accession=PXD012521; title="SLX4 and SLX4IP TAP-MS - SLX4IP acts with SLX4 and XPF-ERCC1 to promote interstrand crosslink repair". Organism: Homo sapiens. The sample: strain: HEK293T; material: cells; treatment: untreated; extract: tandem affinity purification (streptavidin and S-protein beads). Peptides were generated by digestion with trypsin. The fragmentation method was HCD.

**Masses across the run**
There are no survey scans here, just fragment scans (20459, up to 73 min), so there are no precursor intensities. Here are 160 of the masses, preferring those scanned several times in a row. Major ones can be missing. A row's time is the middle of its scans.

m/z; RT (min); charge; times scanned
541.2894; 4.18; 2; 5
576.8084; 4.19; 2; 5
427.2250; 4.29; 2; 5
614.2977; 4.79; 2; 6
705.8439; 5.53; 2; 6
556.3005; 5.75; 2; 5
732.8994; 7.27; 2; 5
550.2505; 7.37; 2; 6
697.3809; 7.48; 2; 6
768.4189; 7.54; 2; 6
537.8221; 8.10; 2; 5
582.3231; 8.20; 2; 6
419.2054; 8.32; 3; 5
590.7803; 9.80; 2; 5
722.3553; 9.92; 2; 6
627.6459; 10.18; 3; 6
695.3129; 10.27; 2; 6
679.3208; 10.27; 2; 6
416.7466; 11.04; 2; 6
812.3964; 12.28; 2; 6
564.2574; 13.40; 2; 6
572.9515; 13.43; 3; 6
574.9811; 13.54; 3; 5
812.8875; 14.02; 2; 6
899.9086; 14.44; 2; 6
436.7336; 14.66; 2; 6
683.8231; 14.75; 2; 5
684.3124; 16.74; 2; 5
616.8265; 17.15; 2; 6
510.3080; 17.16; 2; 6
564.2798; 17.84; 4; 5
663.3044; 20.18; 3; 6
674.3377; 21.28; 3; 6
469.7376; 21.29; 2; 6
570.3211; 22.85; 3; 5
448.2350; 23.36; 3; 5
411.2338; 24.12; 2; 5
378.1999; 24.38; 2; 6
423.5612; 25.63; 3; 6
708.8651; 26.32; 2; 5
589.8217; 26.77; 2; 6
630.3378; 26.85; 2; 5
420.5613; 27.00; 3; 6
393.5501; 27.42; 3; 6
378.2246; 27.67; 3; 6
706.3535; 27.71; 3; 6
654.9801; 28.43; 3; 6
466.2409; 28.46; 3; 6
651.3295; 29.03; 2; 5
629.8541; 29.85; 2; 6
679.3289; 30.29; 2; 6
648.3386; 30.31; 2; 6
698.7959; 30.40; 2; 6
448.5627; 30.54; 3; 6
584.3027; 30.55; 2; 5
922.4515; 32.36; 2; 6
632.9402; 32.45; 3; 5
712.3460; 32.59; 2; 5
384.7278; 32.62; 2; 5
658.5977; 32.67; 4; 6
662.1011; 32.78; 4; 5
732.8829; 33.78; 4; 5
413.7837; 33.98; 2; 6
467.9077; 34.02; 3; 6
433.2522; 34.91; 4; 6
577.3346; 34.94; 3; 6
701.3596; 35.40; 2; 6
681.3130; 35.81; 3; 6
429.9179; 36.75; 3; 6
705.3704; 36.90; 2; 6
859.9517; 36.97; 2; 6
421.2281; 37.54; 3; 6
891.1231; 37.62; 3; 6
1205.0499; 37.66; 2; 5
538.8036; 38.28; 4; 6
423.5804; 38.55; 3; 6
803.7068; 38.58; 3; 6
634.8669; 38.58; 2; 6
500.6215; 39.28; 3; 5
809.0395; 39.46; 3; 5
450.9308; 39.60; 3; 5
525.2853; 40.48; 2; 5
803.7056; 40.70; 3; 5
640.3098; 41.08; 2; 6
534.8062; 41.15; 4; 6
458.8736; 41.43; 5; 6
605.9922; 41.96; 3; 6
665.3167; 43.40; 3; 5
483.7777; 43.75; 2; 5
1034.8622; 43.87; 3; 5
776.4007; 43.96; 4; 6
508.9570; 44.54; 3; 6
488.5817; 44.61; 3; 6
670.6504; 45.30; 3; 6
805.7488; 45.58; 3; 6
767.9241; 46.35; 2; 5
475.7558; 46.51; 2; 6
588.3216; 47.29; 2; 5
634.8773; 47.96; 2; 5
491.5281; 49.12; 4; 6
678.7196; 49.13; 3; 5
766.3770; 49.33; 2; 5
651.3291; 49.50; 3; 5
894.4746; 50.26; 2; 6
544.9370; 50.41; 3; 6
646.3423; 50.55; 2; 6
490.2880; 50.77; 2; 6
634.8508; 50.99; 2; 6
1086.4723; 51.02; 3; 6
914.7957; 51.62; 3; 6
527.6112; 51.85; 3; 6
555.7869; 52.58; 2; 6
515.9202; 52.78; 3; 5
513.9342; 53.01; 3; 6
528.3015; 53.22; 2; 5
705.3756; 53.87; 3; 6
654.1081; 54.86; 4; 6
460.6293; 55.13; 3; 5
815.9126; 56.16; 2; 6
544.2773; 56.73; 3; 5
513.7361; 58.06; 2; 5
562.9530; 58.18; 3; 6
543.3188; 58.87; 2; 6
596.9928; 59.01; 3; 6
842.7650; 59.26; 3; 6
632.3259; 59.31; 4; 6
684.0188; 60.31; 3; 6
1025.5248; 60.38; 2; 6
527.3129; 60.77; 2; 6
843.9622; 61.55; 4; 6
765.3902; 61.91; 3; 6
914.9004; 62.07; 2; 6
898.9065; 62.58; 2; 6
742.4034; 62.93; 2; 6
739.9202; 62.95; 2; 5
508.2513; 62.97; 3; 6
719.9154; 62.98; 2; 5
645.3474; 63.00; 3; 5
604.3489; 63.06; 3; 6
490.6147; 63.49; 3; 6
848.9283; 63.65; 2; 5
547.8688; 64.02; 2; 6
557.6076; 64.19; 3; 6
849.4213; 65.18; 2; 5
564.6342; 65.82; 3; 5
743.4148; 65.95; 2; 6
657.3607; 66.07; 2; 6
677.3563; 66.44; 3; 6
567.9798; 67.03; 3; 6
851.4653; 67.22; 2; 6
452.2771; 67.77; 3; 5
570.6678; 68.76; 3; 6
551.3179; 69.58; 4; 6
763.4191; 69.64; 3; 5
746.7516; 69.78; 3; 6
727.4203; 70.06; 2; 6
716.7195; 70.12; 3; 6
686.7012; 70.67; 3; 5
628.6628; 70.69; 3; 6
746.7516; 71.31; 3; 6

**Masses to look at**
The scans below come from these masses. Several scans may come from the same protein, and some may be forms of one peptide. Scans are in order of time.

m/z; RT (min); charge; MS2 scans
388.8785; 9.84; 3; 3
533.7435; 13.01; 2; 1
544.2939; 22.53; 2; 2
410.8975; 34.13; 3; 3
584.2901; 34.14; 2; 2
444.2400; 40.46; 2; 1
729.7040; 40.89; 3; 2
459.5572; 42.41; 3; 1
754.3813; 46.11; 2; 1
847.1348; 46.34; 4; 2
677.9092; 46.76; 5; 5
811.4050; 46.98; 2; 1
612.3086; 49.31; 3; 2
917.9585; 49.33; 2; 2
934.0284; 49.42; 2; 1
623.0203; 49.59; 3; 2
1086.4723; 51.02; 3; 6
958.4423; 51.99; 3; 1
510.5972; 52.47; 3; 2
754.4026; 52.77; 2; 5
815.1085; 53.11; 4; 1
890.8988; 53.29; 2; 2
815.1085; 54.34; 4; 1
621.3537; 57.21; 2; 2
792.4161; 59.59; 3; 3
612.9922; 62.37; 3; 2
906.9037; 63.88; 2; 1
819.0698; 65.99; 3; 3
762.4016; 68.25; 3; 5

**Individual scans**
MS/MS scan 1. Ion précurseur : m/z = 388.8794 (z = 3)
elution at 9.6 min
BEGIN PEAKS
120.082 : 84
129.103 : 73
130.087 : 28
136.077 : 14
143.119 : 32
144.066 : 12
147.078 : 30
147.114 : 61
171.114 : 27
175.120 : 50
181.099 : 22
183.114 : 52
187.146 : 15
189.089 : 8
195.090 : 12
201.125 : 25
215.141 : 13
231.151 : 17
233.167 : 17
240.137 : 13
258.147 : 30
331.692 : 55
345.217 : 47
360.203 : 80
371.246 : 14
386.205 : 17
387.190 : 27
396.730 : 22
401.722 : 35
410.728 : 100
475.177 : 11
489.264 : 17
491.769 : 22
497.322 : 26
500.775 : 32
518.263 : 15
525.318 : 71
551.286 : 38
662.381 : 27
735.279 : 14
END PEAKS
Peak labels:
y2 147.078
b5 525.318
b6 662.381
b6^2+ 331.692
b7^2+ 360.203
b8^2+ 410.728
b8-H2O^2+ 401.722
b10-H2O^2+ 500.775
a5 497.322
Best candidate: RSPALHGTPTAG
Probability correct: 80%
Close rivals: something else (prob. 20%)
Protein: Structure-specific endonuclease subunit SLX4 (SLX4, Q8IY92), if the peptide is right

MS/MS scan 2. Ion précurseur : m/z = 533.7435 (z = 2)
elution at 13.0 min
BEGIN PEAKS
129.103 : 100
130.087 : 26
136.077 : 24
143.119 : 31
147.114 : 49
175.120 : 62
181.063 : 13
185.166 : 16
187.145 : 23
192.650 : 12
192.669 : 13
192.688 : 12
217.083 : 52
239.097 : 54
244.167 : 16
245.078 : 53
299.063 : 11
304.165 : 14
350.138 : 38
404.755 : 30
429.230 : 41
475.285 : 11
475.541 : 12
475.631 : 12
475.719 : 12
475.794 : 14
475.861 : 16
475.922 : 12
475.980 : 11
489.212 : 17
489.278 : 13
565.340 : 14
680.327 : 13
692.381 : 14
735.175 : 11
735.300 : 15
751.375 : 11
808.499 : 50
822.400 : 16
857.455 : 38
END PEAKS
Peak labels:
y1 147.114
y5 680.327
y6 751.375
y7 822.400
b2 245.078
y1-H2O 129.103
y1-NH3 130.087
a2 217.083
Best candidate: DEAATTW[+15.9949]EK
Probability correct: 70%
Close rivals: something else (prob. 30%)
Protein: Structure-specific endonuclease subunit SLX4 (SLX4, Q8IY92), if the peptide is right

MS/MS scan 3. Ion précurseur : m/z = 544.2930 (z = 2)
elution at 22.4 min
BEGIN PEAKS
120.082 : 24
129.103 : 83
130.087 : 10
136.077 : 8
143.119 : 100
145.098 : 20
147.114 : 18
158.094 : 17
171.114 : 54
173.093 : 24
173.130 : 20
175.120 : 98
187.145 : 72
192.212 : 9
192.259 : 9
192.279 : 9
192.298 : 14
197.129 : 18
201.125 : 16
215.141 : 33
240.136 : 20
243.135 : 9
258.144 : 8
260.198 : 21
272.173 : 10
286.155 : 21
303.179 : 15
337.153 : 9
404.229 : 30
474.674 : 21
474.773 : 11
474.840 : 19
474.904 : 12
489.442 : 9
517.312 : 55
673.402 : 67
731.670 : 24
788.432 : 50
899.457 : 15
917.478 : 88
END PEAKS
Peak labels:
y1 175.120
y2 303.179
y3 404.229
y4 517.312
y6 673.402
y7 788.432
y8 917.478
b2 171.114
y1-NH3 158.094
y2-NH3 286.155
y8-H2O 899.457
a2 143.119
internal-LT-CO 187.145
internal-LT-H2O 197.129
internal-LT 215.141
Best candidate: AVEDGVLTQR
Probability correct: 99%
Protein: Structure-specific endonuclease subunit SLX4 (SLX4, Q8IY92)

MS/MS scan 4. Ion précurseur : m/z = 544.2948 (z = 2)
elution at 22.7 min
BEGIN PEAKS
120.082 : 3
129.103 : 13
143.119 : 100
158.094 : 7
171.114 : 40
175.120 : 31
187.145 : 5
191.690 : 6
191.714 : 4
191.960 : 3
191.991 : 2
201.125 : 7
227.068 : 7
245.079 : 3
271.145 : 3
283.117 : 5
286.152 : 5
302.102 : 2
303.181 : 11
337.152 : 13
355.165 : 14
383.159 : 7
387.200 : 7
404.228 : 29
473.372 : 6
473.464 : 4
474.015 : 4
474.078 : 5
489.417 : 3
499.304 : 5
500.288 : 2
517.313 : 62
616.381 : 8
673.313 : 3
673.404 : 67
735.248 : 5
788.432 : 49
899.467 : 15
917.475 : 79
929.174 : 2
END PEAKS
The same precursor as scan 3 and at about the same time. Shared peaks include scan 3's b2, y1, y2, y3, y4, y6, y7 and y8.
Peak labels:
y1 175.120
y2 303.181
y3 404.228
y4 517.313
y5 616.381
y6 673.404
y7 788.432
y8 917.475
b2 171.114
y1-NH3 158.094
y2-NH3 286.152
y3-NH3 387.200
y4-H2O 499.304
y4-NH3 500.288
y8-H2O 899.467
a2 143.119
internal-ED-H2O 227.068
internal-ED 245.079
internal-EDG 302.102
Best candidate: AVEDGVLTQR
Probability correct: 99%
Protein: Structure-specific endonuclease subunit SLX4 (SLX4, Q8IY92)

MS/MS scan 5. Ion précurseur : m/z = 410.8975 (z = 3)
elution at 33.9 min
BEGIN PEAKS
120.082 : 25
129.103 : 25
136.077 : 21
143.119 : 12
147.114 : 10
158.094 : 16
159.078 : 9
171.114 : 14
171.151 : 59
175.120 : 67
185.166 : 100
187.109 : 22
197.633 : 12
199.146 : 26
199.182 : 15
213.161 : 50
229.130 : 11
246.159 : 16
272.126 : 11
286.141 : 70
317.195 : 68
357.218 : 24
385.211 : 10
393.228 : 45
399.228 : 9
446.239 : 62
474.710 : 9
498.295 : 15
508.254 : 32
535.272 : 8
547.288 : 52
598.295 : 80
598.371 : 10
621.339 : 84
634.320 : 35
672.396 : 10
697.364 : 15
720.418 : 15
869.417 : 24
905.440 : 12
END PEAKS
Peak labels:
y1 175.120
y2 246.159
y3 317.195
y4 446.239
y5 547.288
y6 634.320
y9 905.440
b2 213.161
b5 498.295
y1-NH3 158.094
y2-NH3 229.130
a2 185.166
internal-LG-CO 143.119
internal-LG 171.114
internal-VS 187.109
internal-GDV 272.126
internal-LGD 286.141
internal-LGDV 385.211
internal-LLGD 399.228
Best candidate: VLLGDVSTEAAR
Probability correct: 99%
Protein: Structure-specific endonuclease subunit SLX4 (SLX4, Q8IY92)

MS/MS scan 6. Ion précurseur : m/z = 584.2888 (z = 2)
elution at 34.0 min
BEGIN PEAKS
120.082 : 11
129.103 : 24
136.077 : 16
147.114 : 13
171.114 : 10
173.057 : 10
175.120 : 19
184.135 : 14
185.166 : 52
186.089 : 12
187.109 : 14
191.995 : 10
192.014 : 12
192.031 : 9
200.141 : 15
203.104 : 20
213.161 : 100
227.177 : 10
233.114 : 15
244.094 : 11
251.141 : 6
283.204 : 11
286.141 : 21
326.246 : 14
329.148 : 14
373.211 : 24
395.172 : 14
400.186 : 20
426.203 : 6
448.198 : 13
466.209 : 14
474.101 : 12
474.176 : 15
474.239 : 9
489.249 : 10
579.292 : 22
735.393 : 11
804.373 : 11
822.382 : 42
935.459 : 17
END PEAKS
Peak labels:
y2 233.114
b3 395.172
b4 466.209
b5 579.292
b7 822.382
b8 935.459
b4-H2O 448.198
b7-H2O 804.373
Best candidate: EHQALQDLVD
Probability correct: 99%
Protein: Structure-specific endonuclease subunit SLX4 (SLX4, Q8IY92)

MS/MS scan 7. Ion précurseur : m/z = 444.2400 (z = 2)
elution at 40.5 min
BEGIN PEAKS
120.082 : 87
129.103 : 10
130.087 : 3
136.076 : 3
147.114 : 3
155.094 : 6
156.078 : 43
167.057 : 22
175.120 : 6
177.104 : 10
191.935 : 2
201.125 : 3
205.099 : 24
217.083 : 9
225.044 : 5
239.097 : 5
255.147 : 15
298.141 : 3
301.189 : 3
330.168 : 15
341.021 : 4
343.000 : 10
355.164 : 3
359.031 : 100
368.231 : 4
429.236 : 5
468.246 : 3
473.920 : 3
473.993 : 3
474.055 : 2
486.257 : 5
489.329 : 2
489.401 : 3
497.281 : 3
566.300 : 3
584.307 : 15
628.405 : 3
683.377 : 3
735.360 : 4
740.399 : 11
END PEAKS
Peak labels:
y1 156.078
y2 255.147
y3 368.231
y5 584.307
y6 683.377
y7 740.399
b2 205.099
y5-H2O 566.300
a2 177.104
internal-SE 217.083
internal-SEL 330.168
internal-VSEL 429.236
imm F 120.082
Best candidate: FGVSELVH
Probability correct: 99%
Protein: Structure-specific endonuclease subunit SLX4 (SLX4, Q8IY92)

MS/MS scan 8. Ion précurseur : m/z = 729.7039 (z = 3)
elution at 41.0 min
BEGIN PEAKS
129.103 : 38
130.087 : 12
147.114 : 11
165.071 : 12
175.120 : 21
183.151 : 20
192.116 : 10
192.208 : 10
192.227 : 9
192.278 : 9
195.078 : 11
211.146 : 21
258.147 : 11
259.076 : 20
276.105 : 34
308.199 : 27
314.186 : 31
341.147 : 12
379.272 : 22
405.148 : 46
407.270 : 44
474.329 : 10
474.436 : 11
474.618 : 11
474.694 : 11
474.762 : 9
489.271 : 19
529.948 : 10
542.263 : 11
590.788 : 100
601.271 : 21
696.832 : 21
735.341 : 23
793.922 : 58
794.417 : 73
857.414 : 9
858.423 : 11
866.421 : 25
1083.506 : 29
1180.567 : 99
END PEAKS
Peak labels:
y1 175.120
y7 857.414
y9 1083.506
y9^2+ 542.263
y10 1180.567
y10^2+ 590.788
y14^2+ 793.922
b2 276.105
b3 405.148
b5 601.271
b2-NH3 259.076
b3-CH4SO 341.147
internal-PL-CO 183.151
internal-PL 211.146
internal-PPL 308.199
internal-VPPL 407.270
y14^2+ 13C 794.417
Best candidate: M[+15.9949]QEPVPPLVPPEHSELSER
Probability correct: 90%
Protein: Structure-specific endonuclease subunit SLX4 (SLX4, Q8IY92)

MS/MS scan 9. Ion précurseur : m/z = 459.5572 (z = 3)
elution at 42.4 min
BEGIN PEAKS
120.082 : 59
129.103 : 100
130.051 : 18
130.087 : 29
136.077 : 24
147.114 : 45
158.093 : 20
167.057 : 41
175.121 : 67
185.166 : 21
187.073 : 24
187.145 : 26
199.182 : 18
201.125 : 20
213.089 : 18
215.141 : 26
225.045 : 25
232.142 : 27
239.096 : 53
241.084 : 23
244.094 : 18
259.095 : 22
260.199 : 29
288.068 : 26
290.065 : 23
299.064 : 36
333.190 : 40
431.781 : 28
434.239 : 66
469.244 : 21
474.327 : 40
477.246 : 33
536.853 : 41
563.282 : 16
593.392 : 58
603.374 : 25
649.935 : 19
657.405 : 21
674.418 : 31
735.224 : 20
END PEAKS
Peak labels:
y1 147.114
y2 260.199
y3^2+ 187.145
y4 474.327
y5 603.374
y6 674.418
b2 187.073
y1-H2O 129.103
y1-NH3 130.087
Best candidate: ADEEEEAETLLK
Probability correct: 99%
Protein: Structure-specific endonuclease subunit SLX4 (SLX4, Q8IY92)

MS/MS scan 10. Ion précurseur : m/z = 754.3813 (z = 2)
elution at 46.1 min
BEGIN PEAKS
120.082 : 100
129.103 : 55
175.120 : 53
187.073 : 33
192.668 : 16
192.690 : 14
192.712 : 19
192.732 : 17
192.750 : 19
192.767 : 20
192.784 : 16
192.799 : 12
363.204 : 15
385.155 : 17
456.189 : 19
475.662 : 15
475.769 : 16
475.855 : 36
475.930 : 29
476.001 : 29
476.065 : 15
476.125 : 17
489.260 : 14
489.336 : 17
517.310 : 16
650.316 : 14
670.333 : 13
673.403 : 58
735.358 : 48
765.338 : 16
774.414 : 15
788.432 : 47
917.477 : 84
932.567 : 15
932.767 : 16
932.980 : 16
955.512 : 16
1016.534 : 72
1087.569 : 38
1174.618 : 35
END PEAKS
Compared with scan 4, this peptide measures about 420.17 Da heavier. Shared peaks include that scan's y1, y4, y6, y7 and y8.
Peak labels:
y1 175.120
y4 517.310
y6 673.403
y7 788.432
y8 917.477
y9 1016.534
y10 1087.569
y11 1174.618
b2 187.073
imm F 120.082
Best candidate: EGFSAVEDGVLTQR
Probability correct: 99%
Protein: Structure-specific endonuclease subunit SLX4 (SLX4, Q8IY92)

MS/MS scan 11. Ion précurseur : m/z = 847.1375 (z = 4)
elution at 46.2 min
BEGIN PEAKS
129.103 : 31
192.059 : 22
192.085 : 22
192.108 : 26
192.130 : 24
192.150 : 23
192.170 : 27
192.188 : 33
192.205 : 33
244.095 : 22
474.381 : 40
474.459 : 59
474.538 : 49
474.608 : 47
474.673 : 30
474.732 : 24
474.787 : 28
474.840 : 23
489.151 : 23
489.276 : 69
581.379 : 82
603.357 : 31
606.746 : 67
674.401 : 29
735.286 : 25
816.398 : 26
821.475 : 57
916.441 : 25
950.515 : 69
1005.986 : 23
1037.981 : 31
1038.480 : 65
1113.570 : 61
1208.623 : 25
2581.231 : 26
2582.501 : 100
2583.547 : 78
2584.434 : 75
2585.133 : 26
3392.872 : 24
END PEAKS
Peak labels:
y5 603.357
y6 674.401
y7 821.475
y8 950.515
y9 1113.570
y13^2+ 816.398
y15^2+ 916.441
y17^2+ 1037.981
b10^2+ 606.746
y1-H2O 129.103
y17-CH4SO^2+ 1005.986
y17^2+ 13C 1038.480
Best candidate: SKDHEEDQENVNEAEM[+15.9949]EEIYEFAATQRK
Probability correct: 90%
Protein: Structure-specific endonuclease subunit SLX4 (SLX4, Q8IY92)

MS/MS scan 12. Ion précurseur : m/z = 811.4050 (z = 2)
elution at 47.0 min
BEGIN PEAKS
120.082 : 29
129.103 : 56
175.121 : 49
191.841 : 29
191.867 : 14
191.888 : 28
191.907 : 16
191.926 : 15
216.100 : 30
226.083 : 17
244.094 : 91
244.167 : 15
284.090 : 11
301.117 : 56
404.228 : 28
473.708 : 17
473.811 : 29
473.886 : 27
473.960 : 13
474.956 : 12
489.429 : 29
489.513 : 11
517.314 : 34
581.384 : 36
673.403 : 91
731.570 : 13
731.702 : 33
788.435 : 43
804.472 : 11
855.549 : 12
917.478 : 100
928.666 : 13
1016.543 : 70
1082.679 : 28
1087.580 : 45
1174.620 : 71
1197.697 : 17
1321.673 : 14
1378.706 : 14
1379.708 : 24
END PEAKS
Compared with scan 10, the neutral mass is about 114.05 Da heavier. Recurring here: that scan's y1, y4, y6, y7, y8, y9, y10 and y11. Moved by the same mass: scan 10's b2 to 301.117 (b3 here).
Peak labels:
y1 175.121
y3 404.228
y4 517.314
y6 673.403
y7 788.435
y8 917.478
y9 1016.543
y10 1087.580
y11 1174.620
y12 1321.673
y13 1378.706
b2 244.094
b3 301.117
b2-H2O 226.083
b3-NH3 284.090
a2 216.100
imm F 120.082
Best candidate: NEGFSAVEDGVLTQR
Probability correct: 99%
Protein: Structure-specific endonuclease subunit SLX4 (SLX4, Q8IY92)

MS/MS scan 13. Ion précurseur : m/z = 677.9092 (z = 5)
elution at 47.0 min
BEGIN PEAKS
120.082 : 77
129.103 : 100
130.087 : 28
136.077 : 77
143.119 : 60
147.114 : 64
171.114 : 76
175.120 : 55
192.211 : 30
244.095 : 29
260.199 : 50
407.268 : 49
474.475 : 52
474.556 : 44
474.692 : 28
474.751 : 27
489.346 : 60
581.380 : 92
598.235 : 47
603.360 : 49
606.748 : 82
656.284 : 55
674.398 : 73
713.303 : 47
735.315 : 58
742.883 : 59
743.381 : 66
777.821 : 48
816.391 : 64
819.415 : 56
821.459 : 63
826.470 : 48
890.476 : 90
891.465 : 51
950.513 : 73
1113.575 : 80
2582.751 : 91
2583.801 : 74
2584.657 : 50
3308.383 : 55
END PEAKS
The same neutral mass as scan 11, in a different charge state. Recurring here: that scan's b10^2+, y5, y6, y7, y8, y9 and y13^2+.
Peak labels:
y1 147.114
y5 603.360
y6 674.398
y7 821.459
y8 950.513
y9 1113.575
y12^2+ 742.883
y13^2+ 816.391
b10^2+ 606.748
b11^2+ 656.284
b12^2+ 713.303
b13^2+ 777.821
y1-H2O 129.103
y1-NH3 130.087
b10-NH3^2+ 598.235
internal-DQ 244.095
imm F 120.082
imm Y 136.077
y12^2+ 13C 743.381
Best candidate: SKDHEEDQENVNEAEM[+15.9949]EEIYEFAATQRK
Probability correct: 90%
Protein: Structure-specific endonuclease subunit SLX4 (SLX4, Q8IY92)

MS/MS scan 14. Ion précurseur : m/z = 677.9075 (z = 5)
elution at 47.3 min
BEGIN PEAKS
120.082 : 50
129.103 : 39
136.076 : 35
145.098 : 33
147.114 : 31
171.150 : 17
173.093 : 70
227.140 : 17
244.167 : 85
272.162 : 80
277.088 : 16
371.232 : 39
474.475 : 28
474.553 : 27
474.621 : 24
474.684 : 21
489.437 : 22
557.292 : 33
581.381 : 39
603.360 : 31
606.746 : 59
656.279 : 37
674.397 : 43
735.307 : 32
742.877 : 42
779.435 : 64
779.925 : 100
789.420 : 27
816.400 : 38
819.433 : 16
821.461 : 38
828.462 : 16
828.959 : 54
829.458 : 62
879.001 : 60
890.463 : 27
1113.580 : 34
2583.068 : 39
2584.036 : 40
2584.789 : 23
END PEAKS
The same precursor as scan 13 and at about the same time. Shared peaks include scan 13's b11^2+, y1, y5, y6, y7, y9, y12^2+ and y13^2+.
Peak labels:
y1 147.114
y5 603.360
y6 674.397
y7 821.461
y9 1113.580
y9^2+ 557.292
y12^2+ 742.877
y13^2+ 816.400
b10^2+ 606.746
b11^2+ 656.279
y1-H2O 129.103
imm F 120.082
imm Y 136.076
Best candidate: SKDHEEDQENVNEAEM[+15.9949]EEIYEFAATQRK
Probability correct: 90%
Protein: Structure-specific endonuclease subunit SLX4 (SLX4, Q8IY92)

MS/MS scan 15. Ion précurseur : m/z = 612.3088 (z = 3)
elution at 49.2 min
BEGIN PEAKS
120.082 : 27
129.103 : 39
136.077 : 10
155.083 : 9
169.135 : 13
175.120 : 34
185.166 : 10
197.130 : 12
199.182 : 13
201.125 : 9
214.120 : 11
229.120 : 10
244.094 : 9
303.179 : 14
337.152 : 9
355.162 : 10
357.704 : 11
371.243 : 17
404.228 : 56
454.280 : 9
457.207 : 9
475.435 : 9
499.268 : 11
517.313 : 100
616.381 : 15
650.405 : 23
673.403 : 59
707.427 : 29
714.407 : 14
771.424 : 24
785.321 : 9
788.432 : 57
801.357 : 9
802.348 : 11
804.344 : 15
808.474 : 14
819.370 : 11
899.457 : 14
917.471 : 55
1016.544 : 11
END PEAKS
Against scan 12, this peptide measures about 213.11 Da heavier. Shared peaks include that scan's y1, y3, y4, y6, y7, y8 and y9. Shifted by that mass: scan 12's b2 to 457.207 (b4 here).
Peak labels:
y1 175.120
y2 303.179
y3 404.228
y4 517.313
y5 616.381
y6 673.403
y7 788.432
y8 917.471
y9 1016.544
b2 214.120
b4 457.207
b8 819.370
y8-H2O 899.457
b8-H2O 801.357
b8-NH3 802.348
internal-VE-CO 201.125
internal-VE 229.120
internal-NE 244.094
imm F 120.082
Best candidate: VNNEGFSAVEDGVLTQR
Probability correct: 99%
Protein: Structure-specific endonuclease subunit SLX4 (SLX4, Q8IY92)

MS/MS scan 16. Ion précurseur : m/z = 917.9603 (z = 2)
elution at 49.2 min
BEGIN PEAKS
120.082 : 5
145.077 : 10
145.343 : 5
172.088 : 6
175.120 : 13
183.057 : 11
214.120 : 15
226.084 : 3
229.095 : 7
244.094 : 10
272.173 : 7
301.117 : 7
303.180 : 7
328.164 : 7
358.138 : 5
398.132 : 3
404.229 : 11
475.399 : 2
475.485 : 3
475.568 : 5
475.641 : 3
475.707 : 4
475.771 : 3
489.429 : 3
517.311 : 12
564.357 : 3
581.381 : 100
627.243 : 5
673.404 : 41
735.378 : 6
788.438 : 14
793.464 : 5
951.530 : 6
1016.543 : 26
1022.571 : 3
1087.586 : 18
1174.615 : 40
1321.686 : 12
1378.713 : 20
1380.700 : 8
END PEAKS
Same neutral mass as scan 15, in a different charge state and at about the same time. Shared peaks include scan 15's b2, y1, y2, y3, y4, y6, y7 and y9.
Peak labels:
y1 175.120
y2 303.180
y3 404.229
y4 517.311
y6 673.404
y7 788.438
y9 1016.543
y10 1087.586
y11 1174.615
y12 1321.686
y13 1378.713
b2 214.120
b3 328.164
internal-NE-H2O 226.084
internal-NN 229.095
internal-NE 244.094
internal-NEG 301.117
internal-NNE 358.138
imm F 120.082
Best candidate: VNNEGFSAVEDGVLTQR
Probability correct: 99%
Protein: Structure-specific endonuclease subunit SLX4 (SLX4, Q8IY92)

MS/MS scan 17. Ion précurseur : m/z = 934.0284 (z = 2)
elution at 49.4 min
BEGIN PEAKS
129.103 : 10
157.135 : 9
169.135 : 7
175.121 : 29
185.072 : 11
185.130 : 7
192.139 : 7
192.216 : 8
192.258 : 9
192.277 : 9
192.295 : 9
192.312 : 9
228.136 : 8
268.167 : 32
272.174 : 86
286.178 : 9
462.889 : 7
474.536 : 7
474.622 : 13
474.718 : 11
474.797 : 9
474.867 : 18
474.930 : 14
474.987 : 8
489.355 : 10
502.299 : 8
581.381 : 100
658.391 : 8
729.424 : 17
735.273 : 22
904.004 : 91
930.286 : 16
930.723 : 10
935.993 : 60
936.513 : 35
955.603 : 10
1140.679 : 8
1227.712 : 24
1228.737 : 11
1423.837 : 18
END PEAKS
Peak labels:
y4 502.299
y6 658.391
y7 729.424
y9 955.603
y11 1140.679
y12 1227.712
y14 1423.837
y1-H2O 129.103
Best candidate: LEGGSPVSGQLLAGVQVQK
Probability correct: 90%
Protein: Structure-specific endonuclease subunit SLX4 (SLX4, Q8IY92)

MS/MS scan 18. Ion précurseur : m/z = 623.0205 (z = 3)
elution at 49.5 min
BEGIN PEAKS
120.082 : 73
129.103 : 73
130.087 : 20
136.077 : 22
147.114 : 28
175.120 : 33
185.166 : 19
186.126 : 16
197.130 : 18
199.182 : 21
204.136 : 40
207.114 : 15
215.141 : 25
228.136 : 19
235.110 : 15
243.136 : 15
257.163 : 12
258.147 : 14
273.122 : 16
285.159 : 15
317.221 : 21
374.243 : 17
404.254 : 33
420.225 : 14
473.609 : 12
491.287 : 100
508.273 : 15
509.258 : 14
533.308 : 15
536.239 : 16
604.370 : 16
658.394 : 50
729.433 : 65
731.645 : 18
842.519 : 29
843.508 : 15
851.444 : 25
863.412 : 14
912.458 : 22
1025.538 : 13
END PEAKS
Peak labels:
y1 147.114
y3 374.243
y6 658.394
y7 729.433
y8 842.519
b2 243.136
b10 912.458
b11 1025.538
y1-H2O 129.103
y1-NH3 130.087
y2-H2O 257.163
y2-NH3 258.147
a2 215.141
internal-AGV 228.136
internal-SGQ 273.122
internal-GVQ 285.159
Best candidate: LEGGSPVSGQLLAGVQVQK
Probability correct: 90%
Protein: Structure-specific endonuclease subunit SLX4 (SLX4, Q8IY92)

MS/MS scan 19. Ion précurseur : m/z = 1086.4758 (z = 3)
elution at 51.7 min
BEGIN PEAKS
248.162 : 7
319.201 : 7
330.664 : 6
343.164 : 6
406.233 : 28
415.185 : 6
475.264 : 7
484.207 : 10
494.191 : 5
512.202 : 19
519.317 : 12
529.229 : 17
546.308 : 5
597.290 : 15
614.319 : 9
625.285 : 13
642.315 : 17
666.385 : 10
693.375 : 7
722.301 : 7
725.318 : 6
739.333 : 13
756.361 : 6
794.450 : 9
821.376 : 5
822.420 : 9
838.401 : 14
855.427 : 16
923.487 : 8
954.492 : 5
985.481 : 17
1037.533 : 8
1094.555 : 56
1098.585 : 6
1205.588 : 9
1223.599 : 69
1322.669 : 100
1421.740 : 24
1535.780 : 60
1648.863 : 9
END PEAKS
Relative to scan 14, this peptide measures about 128.10 Da lighter. Moved by the same mass: scan 14's y5 to 475.264 (y4 here), y6 to 546.308 (y5 here), y7 to 693.375 (y6 here), y9 to 985.481 (y8 here).
Peak labels:
y4 475.264
y5 546.308
y6 693.375
y7 822.420
y8 985.481
y9 1098.585
y10^2+ 614.319
Best candidate: SKDHEEDQENVNEAEM[+15.9949]EEIYEFAATQR
Probability correct: 60%
Close rivals: something else (prob. 40%)
Protein: Structure-specific endonuclease subunit SLX4 (SLX4, Q8IY92), if the peptide is right

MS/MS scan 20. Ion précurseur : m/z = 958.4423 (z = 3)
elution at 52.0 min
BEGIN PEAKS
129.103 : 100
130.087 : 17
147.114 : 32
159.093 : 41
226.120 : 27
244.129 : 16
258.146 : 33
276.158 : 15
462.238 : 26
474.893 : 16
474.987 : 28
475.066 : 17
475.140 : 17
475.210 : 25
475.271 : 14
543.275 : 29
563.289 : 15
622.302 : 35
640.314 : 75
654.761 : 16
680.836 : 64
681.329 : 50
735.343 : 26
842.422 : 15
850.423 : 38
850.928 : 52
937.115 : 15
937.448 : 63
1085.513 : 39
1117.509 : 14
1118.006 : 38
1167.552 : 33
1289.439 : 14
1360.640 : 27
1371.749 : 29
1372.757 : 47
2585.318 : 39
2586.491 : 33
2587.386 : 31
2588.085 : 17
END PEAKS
Peak labels:
y1 147.114
y2 276.158
y3 462.238
y4 563.289
y12^2+ 680.836
y15^2+ 850.423
y19^2+ 1117.509
b5 640.314
y1-H2O 129.103
y1-NH3 130.087
y2-H2O 258.146
y19-CH4SO^2+ 1085.513
b5-H2O 622.302
p-CH4SO^3+ 937.115
internal-AAT-H2O 226.120
internal-AAT 244.129
imm W 159.093
y15^2+ 13C 850.928
y19^2+ 13C 1118.006
Best candidate: [-17.0265]-QWDKVEEM[+15.9949]EPLEPGRDEAATTWEK
Probability correct: 90%
Protein: Structure-specific endonuclease subunit SLX4 (SLX4, Q8IY92)

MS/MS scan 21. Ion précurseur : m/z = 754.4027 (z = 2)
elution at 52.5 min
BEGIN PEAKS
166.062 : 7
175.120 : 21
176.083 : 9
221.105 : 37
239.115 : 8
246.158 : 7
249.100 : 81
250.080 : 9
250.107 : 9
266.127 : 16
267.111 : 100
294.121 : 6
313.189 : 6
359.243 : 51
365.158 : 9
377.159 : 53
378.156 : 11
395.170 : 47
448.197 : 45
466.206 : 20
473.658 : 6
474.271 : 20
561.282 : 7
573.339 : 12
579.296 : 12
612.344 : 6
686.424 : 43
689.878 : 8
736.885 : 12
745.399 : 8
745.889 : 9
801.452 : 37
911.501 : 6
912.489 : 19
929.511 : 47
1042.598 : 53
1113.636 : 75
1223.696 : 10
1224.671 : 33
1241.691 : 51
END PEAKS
Relative to scan 6, this peptide measures about 340.23 Da heavier. The peaks in common include scan 6's b3, b4 and b5. Shifted by that mass: scan 6's y2 to 573.339 (y5 here).
Peak labels:
y1 175.120
y2 246.158
y3 359.243
y4 474.271
y5 573.339
y6 686.424
y7 801.452
y8 929.511
y9 1042.598
y10 1113.636
y11 1241.691
y12^2+ 689.878
b2 267.111
b3 395.170
b4 466.206
b5 579.296
y8-H2O 911.501
y8-NH3 912.489
y11-NH3 1224.671
y11-H2O^2+ 612.344
b2-H2O 249.100
b3-H2O 377.159
b4-H2O 448.197
b5-H2O 561.282
a2 239.115
p-H2O^2+ 745.399
p-NH3^2+ 745.889
internal-HQ 266.127
internal-QAL 313.189
Best candidate: EHQALQDLVDLAR
Probability correct: 99%
Protein: Structure-specific endonuclease subunit SLX4 (SLX4, Q8IY92)

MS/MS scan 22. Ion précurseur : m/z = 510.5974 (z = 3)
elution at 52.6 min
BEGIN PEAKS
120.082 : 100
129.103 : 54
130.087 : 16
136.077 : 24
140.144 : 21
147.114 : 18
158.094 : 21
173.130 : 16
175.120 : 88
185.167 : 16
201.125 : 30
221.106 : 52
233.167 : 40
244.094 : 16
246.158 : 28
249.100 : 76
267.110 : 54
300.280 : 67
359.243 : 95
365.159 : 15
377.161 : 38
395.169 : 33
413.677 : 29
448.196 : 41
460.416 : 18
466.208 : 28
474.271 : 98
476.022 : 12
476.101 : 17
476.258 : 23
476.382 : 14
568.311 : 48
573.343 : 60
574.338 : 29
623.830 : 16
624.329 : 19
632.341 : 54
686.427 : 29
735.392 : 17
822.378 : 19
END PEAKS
Against scan 21, this peptide measures about 21.98 Da heavier. Recurring here: scan 21's b3, b4, y1, y2, y3, y4, y5 and y6.
Peak labels:
y1 175.120
y2 246.158
y3 359.243
y4 474.271
y5 573.343
y6 686.427
y10^2+ 568.311
y11^2+ 632.341
b2 267.110
b3 395.169
b4 466.208
y1-NH3 158.094
y11-NH3^2+ 623.830
b2-H2O 249.100
b3-H2O 377.161
b4-H2O 448.196
b7-H2O^2+ 413.677
y11-NH3^2+ 13C 624.329
Best candidate: EHQALQDLVDLAR + a sodium ion in place of a proton (+21.982 Da) (site open)
Probability correct: 90%
Protein: Structure-specific endonuclease subunit SLX4 (SLX4, Q8IY92)

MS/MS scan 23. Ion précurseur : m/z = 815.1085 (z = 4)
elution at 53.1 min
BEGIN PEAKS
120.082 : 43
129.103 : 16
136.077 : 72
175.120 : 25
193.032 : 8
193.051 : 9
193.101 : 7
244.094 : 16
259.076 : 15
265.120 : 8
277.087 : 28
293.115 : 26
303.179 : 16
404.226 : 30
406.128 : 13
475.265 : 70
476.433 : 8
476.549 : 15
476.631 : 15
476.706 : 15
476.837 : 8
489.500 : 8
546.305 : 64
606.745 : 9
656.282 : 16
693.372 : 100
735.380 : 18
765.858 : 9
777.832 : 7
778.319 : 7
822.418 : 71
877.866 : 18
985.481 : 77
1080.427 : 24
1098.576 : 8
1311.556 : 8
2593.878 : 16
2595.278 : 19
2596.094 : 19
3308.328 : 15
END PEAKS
Against scan 14, the neutral mass is about 128.10 Da lighter. Shared peaks include scan 14's b10^2+ and b11^2+. Moved by the same mass: that scan's y5 to 475.265 (y4 here), y6 to 546.305 (y5 here), y7 to 693.372 (y6 here), y9 to 985.481 (y8 here).
Peak labels:
y1 175.120
y2 303.179
y3 404.226
y4 475.265
y5 546.305
y6 693.372
y7 822.418
y8 985.481
y9 1098.576
b10^2+ 606.745
b11 1311.556
b11^2+ 656.282
b13^2+ 777.832
b15^2+ 877.866
b18^2+ 1080.427
internal-DQ 244.094
internal-EM[+15.9949]-H2O 259.076
internal-YE-CO 265.120
internal-EM[+15.9949] 277.087
internal-YE 293.115
internal-EM[+15.9949]E 406.128
imm F 120.082
imm Y 136.077
Best candidate: SKDHEEDQENVNEAEM[+15.9949]EEIYEFAATQR
Probability correct: 98%
Protein: Structure-specific endonuclease subunit SLX4 (SLX4, Q8IY92)

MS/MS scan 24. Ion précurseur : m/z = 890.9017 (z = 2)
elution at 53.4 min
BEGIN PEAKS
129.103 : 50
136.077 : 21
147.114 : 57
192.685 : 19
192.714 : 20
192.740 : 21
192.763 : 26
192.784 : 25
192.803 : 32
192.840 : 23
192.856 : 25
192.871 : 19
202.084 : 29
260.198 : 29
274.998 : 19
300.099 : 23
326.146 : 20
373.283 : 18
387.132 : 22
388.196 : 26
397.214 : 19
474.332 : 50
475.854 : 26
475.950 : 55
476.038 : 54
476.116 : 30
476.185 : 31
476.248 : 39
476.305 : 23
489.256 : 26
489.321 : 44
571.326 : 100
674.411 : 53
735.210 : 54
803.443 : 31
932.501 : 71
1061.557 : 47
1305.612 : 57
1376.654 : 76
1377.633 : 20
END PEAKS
Relative to scan 9, this peptide measures about 404.14 Da heavier. The peaks in common include that scan's y1, y2, y4 and y6.
Peak labels:
y1 147.114
y2 260.198
y3 373.283
y4 474.332
y6 674.411
y8 932.501
y11 1305.612
y12 1376.654
y1-H2O 129.103
Best candidate: SMWADEEEEAETLLK
Probability correct: 90%
Protein: Structure-specific endonuclease subunit SLX4 (SLX4, Q8IY92)

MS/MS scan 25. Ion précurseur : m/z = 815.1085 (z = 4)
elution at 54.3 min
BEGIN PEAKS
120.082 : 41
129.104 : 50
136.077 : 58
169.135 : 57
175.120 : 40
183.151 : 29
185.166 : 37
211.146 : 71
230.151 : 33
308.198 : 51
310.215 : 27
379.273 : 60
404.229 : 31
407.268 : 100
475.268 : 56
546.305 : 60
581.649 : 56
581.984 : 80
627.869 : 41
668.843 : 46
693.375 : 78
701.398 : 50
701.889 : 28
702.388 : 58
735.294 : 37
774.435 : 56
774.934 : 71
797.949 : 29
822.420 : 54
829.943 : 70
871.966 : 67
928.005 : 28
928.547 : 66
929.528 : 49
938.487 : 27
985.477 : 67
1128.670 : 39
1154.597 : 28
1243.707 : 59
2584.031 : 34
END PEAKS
The same precursor as scan 23. Recurring here: that scan's y1, y3, y4, y5, y6, y7 and y8.
Peak labels:
y1 175.120
y3 404.229
y4 475.268
y5 546.305
y6 693.375
y7 822.420
y8 985.477
imm F 120.082
imm Y 136.077
Best candidate: SKDHEEDQENVNEAEM[+15.9949]EEIYEFAATQR
Probability correct: 90%
Protein: Structure-specific endonuclease subunit SLX4 (SLX4, Q8IY92)

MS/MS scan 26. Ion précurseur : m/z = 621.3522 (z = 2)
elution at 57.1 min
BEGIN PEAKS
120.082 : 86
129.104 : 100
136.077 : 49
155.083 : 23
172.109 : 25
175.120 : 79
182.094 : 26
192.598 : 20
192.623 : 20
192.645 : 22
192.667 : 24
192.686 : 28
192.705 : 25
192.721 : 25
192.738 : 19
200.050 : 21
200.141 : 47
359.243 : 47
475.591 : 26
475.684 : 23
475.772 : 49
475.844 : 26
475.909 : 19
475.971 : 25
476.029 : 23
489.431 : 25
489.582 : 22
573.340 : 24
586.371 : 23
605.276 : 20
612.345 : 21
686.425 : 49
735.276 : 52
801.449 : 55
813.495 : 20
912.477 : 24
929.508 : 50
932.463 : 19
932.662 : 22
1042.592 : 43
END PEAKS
Against scan 21, the neutral mass is about 266.10 Da lighter. The peaks in common include scan 21's y1, y3, y5, y6, y7, y8 and y9.
Peak labels:
y1 175.120
y3 359.243
y5 573.340
y6 686.425
y7 801.449
y8 929.508
y9 1042.592
y8-NH3 912.477
b2-H2O 182.094
a2 172.109
p-H2O^2+ 612.345
Best candidate: QALQDLVDLAR
Probability correct: 99%
Protein: Structure-specific endonuclease subunit SLX4 (SLX4, Q8IY92)

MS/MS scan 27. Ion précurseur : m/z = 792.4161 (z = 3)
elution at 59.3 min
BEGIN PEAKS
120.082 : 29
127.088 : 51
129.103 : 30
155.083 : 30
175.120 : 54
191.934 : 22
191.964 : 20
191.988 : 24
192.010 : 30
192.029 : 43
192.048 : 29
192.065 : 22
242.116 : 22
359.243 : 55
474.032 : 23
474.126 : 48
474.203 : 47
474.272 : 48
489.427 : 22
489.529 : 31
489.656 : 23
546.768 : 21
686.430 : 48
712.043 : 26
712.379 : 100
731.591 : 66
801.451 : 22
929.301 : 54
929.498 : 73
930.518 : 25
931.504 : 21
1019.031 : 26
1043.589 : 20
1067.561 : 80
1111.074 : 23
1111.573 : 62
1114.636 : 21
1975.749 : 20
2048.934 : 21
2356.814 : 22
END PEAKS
Compared with scan 21, the neutral mass is about 867.44 Da heavier. Shared peaks include scan 21's y1, y3, y4, y6 and y7.
Peak labels:
y1 175.120
y3 359.243
y4 474.272
y6 686.430
y7 801.451
y18^2+ 1019.031
y19^2+ 1067.561
y19^3+ 712.043
y20^2+ 1111.074
b2 155.083
b3 242.116
a2 127.088
Best candidate: GPSPSASQREHQALQDLVDLAR
Probability correct: 90%
Protein: Structure-specific endonuclease subunit SLX4 (SLX4, Q8IY92)

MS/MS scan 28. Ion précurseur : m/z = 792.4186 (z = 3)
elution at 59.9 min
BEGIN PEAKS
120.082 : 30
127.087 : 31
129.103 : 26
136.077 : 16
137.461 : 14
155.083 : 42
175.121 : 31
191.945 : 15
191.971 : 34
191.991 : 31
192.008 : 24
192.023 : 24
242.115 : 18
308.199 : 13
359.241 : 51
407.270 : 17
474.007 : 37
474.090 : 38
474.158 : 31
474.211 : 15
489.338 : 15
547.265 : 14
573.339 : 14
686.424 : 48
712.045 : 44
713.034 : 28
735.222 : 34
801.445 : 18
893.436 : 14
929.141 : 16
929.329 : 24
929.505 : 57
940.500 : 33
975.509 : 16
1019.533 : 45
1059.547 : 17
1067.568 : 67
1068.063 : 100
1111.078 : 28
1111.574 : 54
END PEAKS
The same precursor as scan 27. The peaks in common include that scan's b3, y1, y3, y6, y7, y19^2+, y19^3+ and y20^2+.
Peak labels:
y1 175.121
y3 359.241
y5 573.339
y6 686.424
y7 801.445
y8 929.505
y17^2+ 975.509
y19^2+ 1067.568
y19^3+ 712.045
y20^2+ 1111.078
b2 155.083
b3 242.115
b17-NH3^2+ 893.436
a2 127.087
y19^2+ 13C 1068.063
y20^2+ 13C 1111.574
Best candidate: GPSPSASQREHQALQDLVDLAR
Probability correct: 90%
Protein: Structure-specific endonuclease subunit SLX4 (SLX4, Q8IY92)

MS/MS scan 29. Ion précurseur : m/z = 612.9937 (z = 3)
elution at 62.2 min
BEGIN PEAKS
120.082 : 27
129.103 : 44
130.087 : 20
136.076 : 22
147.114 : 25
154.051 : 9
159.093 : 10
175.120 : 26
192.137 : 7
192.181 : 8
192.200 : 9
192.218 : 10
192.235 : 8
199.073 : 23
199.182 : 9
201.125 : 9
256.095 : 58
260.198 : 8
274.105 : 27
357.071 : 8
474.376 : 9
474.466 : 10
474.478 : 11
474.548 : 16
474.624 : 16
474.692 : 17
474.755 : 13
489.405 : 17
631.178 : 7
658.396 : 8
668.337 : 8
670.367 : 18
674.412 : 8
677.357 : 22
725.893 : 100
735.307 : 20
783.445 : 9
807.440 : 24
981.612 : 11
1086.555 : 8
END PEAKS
Peak labels:
y1 175.120
y6 670.367
y7 783.445
y10 1086.555
y13^2+ 677.357
y14^2+ 725.893
b3 274.105
b2-H2O 199.073
b3-H2O 256.095
internal-LS 201.125
Best candidate: DTGLPPGLSSELSSLAHR
Probability correct: 90%
Protein: Structure-specific endonuclease subunit SLX4 (SLX4, Q8IY92)

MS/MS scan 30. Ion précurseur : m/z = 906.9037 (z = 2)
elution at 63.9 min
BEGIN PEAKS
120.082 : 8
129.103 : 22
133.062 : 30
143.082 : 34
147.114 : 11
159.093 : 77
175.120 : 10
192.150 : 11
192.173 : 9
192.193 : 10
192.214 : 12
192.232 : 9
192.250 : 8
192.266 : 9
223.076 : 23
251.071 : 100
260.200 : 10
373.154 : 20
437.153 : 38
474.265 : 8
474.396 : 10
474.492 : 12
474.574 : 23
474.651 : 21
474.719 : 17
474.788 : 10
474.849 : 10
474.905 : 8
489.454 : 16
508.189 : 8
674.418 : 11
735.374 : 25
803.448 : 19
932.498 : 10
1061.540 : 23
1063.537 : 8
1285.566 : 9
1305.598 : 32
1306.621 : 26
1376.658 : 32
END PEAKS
Compared with scan 24, this peptide measures about 32.00 Da heavier. Recurring here: scan 24's y1, y2, y6, y8, y11 and y12.
Peak labels:
y1 147.114
y2 260.200
y6 674.418
y7 803.448
y8 932.498
y9 1061.540
y11 1305.598
y12 1376.658
b2 251.071
b3 437.153
b4 508.189
y1-H2O 129.103
a2 223.076
internal-WAD 373.154
imm W 159.093
Best candidate: SM[+31.9898]WADEEEEAETLLK
Probability correct: 85%
Close rivals: something else (prob. 15%)
Protein: Structure-specific endonuclease subunit SLX4 (SLX4, Q8IY92)

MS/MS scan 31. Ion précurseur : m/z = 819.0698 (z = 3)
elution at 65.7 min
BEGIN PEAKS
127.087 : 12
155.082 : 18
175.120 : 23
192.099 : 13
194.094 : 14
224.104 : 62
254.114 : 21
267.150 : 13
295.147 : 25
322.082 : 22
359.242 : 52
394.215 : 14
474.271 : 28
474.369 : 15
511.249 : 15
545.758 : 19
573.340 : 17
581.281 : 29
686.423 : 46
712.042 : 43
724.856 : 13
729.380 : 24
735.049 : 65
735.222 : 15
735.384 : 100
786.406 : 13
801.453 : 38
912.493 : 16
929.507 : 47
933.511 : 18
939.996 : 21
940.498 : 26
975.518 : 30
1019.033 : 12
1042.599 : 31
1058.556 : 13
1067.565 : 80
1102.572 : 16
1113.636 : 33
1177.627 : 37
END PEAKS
Against scan 28, this peptide measures about 79.95 Da heavier. The peaks in common include that scan's y3, y5, y6, y7, y8, y17^2+, y19^2+ and y19^3+.
Peak labels:
y1 175.120
y3 359.242
y4 474.271
y5 573.340
y6 686.423
y7 801.453
y8 929.507
y9 1042.599
y10 1113.636
y16^2+ 939.996
y17^2+ 975.518
y18^2+ 1019.033
y19^2+ 1067.565
y19^3+ 712.042
b2 155.082
b3 322.082
y8-NH3 912.493
y19-H2O^2+ 1058.556
b3-H3PO4 224.104
a2 127.087
p-H3PO4^3+ 786.406
y16^2+ 13C 940.498
Best candidate: GPS[+79.9663]PSASQREHQALQDLVDLAR
Probability correct: 98%
Protein: Structure-specific endonuclease subunit SLX4 (SLX4, Q8IY92)

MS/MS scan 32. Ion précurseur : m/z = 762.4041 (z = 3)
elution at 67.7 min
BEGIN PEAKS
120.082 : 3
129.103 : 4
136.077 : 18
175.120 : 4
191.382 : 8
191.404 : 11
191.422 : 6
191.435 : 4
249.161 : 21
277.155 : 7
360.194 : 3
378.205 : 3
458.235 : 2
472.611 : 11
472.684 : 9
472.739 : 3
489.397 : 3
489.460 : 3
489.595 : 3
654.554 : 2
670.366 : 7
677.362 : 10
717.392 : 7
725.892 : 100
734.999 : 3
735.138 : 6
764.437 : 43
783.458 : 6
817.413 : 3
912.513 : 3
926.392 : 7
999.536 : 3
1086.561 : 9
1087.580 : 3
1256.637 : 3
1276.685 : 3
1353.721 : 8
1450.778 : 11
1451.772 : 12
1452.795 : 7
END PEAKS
Compared with scan 29, this peptide measures about 448.23 Da heavier. Recurring here: scan 29's y1, y6, y7, y13^2+ and y14^2+.
Peak labels:
y1 175.120
y6 670.366
y7 783.458
y8 912.513
y9 999.536
y13 1353.721
y13^2+ 677.362
y14 1450.778
y14^2+ 725.892
b2 277.155
b3 378.205
b11 1086.561
y14-NH3^2+ 717.392
b3-H2O 360.194
b8-H2O 817.413
a2 249.161
imm Y 136.077
y14 13C 1451.772
Best candidate: LYTADTGLPPGLSSELSSLAHR
Probability correct: 90%
Protein: Structure-specific endonuclease subunit SLX4 (SLX4, Q8IY92)

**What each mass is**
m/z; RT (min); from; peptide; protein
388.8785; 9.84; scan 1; RSPALHGTPTAG (uncertain); SLX4, if the peptide is right
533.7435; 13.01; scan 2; DEAATTW[+15.9949]EK (uncertain); SLX4, if the peptide is right
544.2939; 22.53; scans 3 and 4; AVEDGVLTQR; SLX4
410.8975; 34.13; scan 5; VLLGDVSTEAAR; SLX4
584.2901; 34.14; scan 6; EHQALQDLVD; SLX4
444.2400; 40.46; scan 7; FGVSELVH; SLX4
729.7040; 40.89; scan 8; M[+15.9949]QEPVPPLVPPEHSELSER; SLX4
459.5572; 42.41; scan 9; ADEEEEAETLLK; SLX4
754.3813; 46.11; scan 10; EGFSAVEDGVLTQR; SLX4
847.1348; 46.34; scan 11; SKDHEEDQENVNEAEM[+15.9949]EEIYEFAATQRK; SLX4
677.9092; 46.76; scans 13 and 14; SKDHEEDQENVNEAEM[+15.9949]EEIYEFAATQRK; SLX4
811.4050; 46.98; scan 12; NEGFSAVEDGVLTQR; SLX4
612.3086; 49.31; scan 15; VNNEGFSAVEDGVLTQR; SLX4
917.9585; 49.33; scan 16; VNNEGFSAVEDGVLTQR; SLX4
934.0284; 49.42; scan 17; LEGGSPVSGQLLAGVQVQK; SLX4
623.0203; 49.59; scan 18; LEGGSPVSGQLLAGVQVQK; SLX4
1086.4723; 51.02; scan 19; SKDHEEDQENVNEAEM[+15.9949]EEIYEFAATQR (uncertain); SLX4, if the peptide is right
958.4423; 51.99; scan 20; [-17.0265]-QWDKVEEM[+15.9949]EPLEPGRDEAATTWEK; SLX4
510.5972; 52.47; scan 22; EHQALQDLVDLAR plus a sodium ion in place of a proton (+21.982 Da), site not determined; SLX4
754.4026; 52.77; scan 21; EHQALQDLVDLAR; SLX4
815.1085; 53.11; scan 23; SKDHEEDQENVNEAEM[+15.9949]EEIYEFAATQR; SLX4
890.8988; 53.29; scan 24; SMWADEEEEAETLLK; SLX4
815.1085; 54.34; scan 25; SKDHEEDQENVNEAEM[+15.9949]EEIYEFAATQR; SLX4
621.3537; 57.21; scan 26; QALQDLVDLAR; SLX4
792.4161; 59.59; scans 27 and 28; GPSPSASQREHQALQDLVDLAR; SLX4
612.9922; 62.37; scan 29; DTGLPPGLSSELSSLAHR; SLX4
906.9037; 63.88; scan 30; SM[+31.9898]WADEEEEAETLLK; SLX4
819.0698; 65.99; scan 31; GPS[+79.9663]PSASQREHQALQDLVDLAR; SLX4
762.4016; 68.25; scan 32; LYTADTGLPPGLSSELSSLAHR; SLX4

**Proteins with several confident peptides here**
- Scans 3, 4, 5, 6, 7, 8, 9, 10, 11, 12, 13, 14, 15, 16, 17, 18, 20, 21, 22, 23, 24, 25, 26, 27, 28, 29, 30, 31 and 32: 19 peptides of Structure-specific endonuclease subunit SLX4 (SLX4, Q8IY92). These scans cover residues 564-582, 599-620, 721-749, 755-784, 821-863 and 880-922 of its 1834 residues. Scans 1, 2 and 19 may belong here too.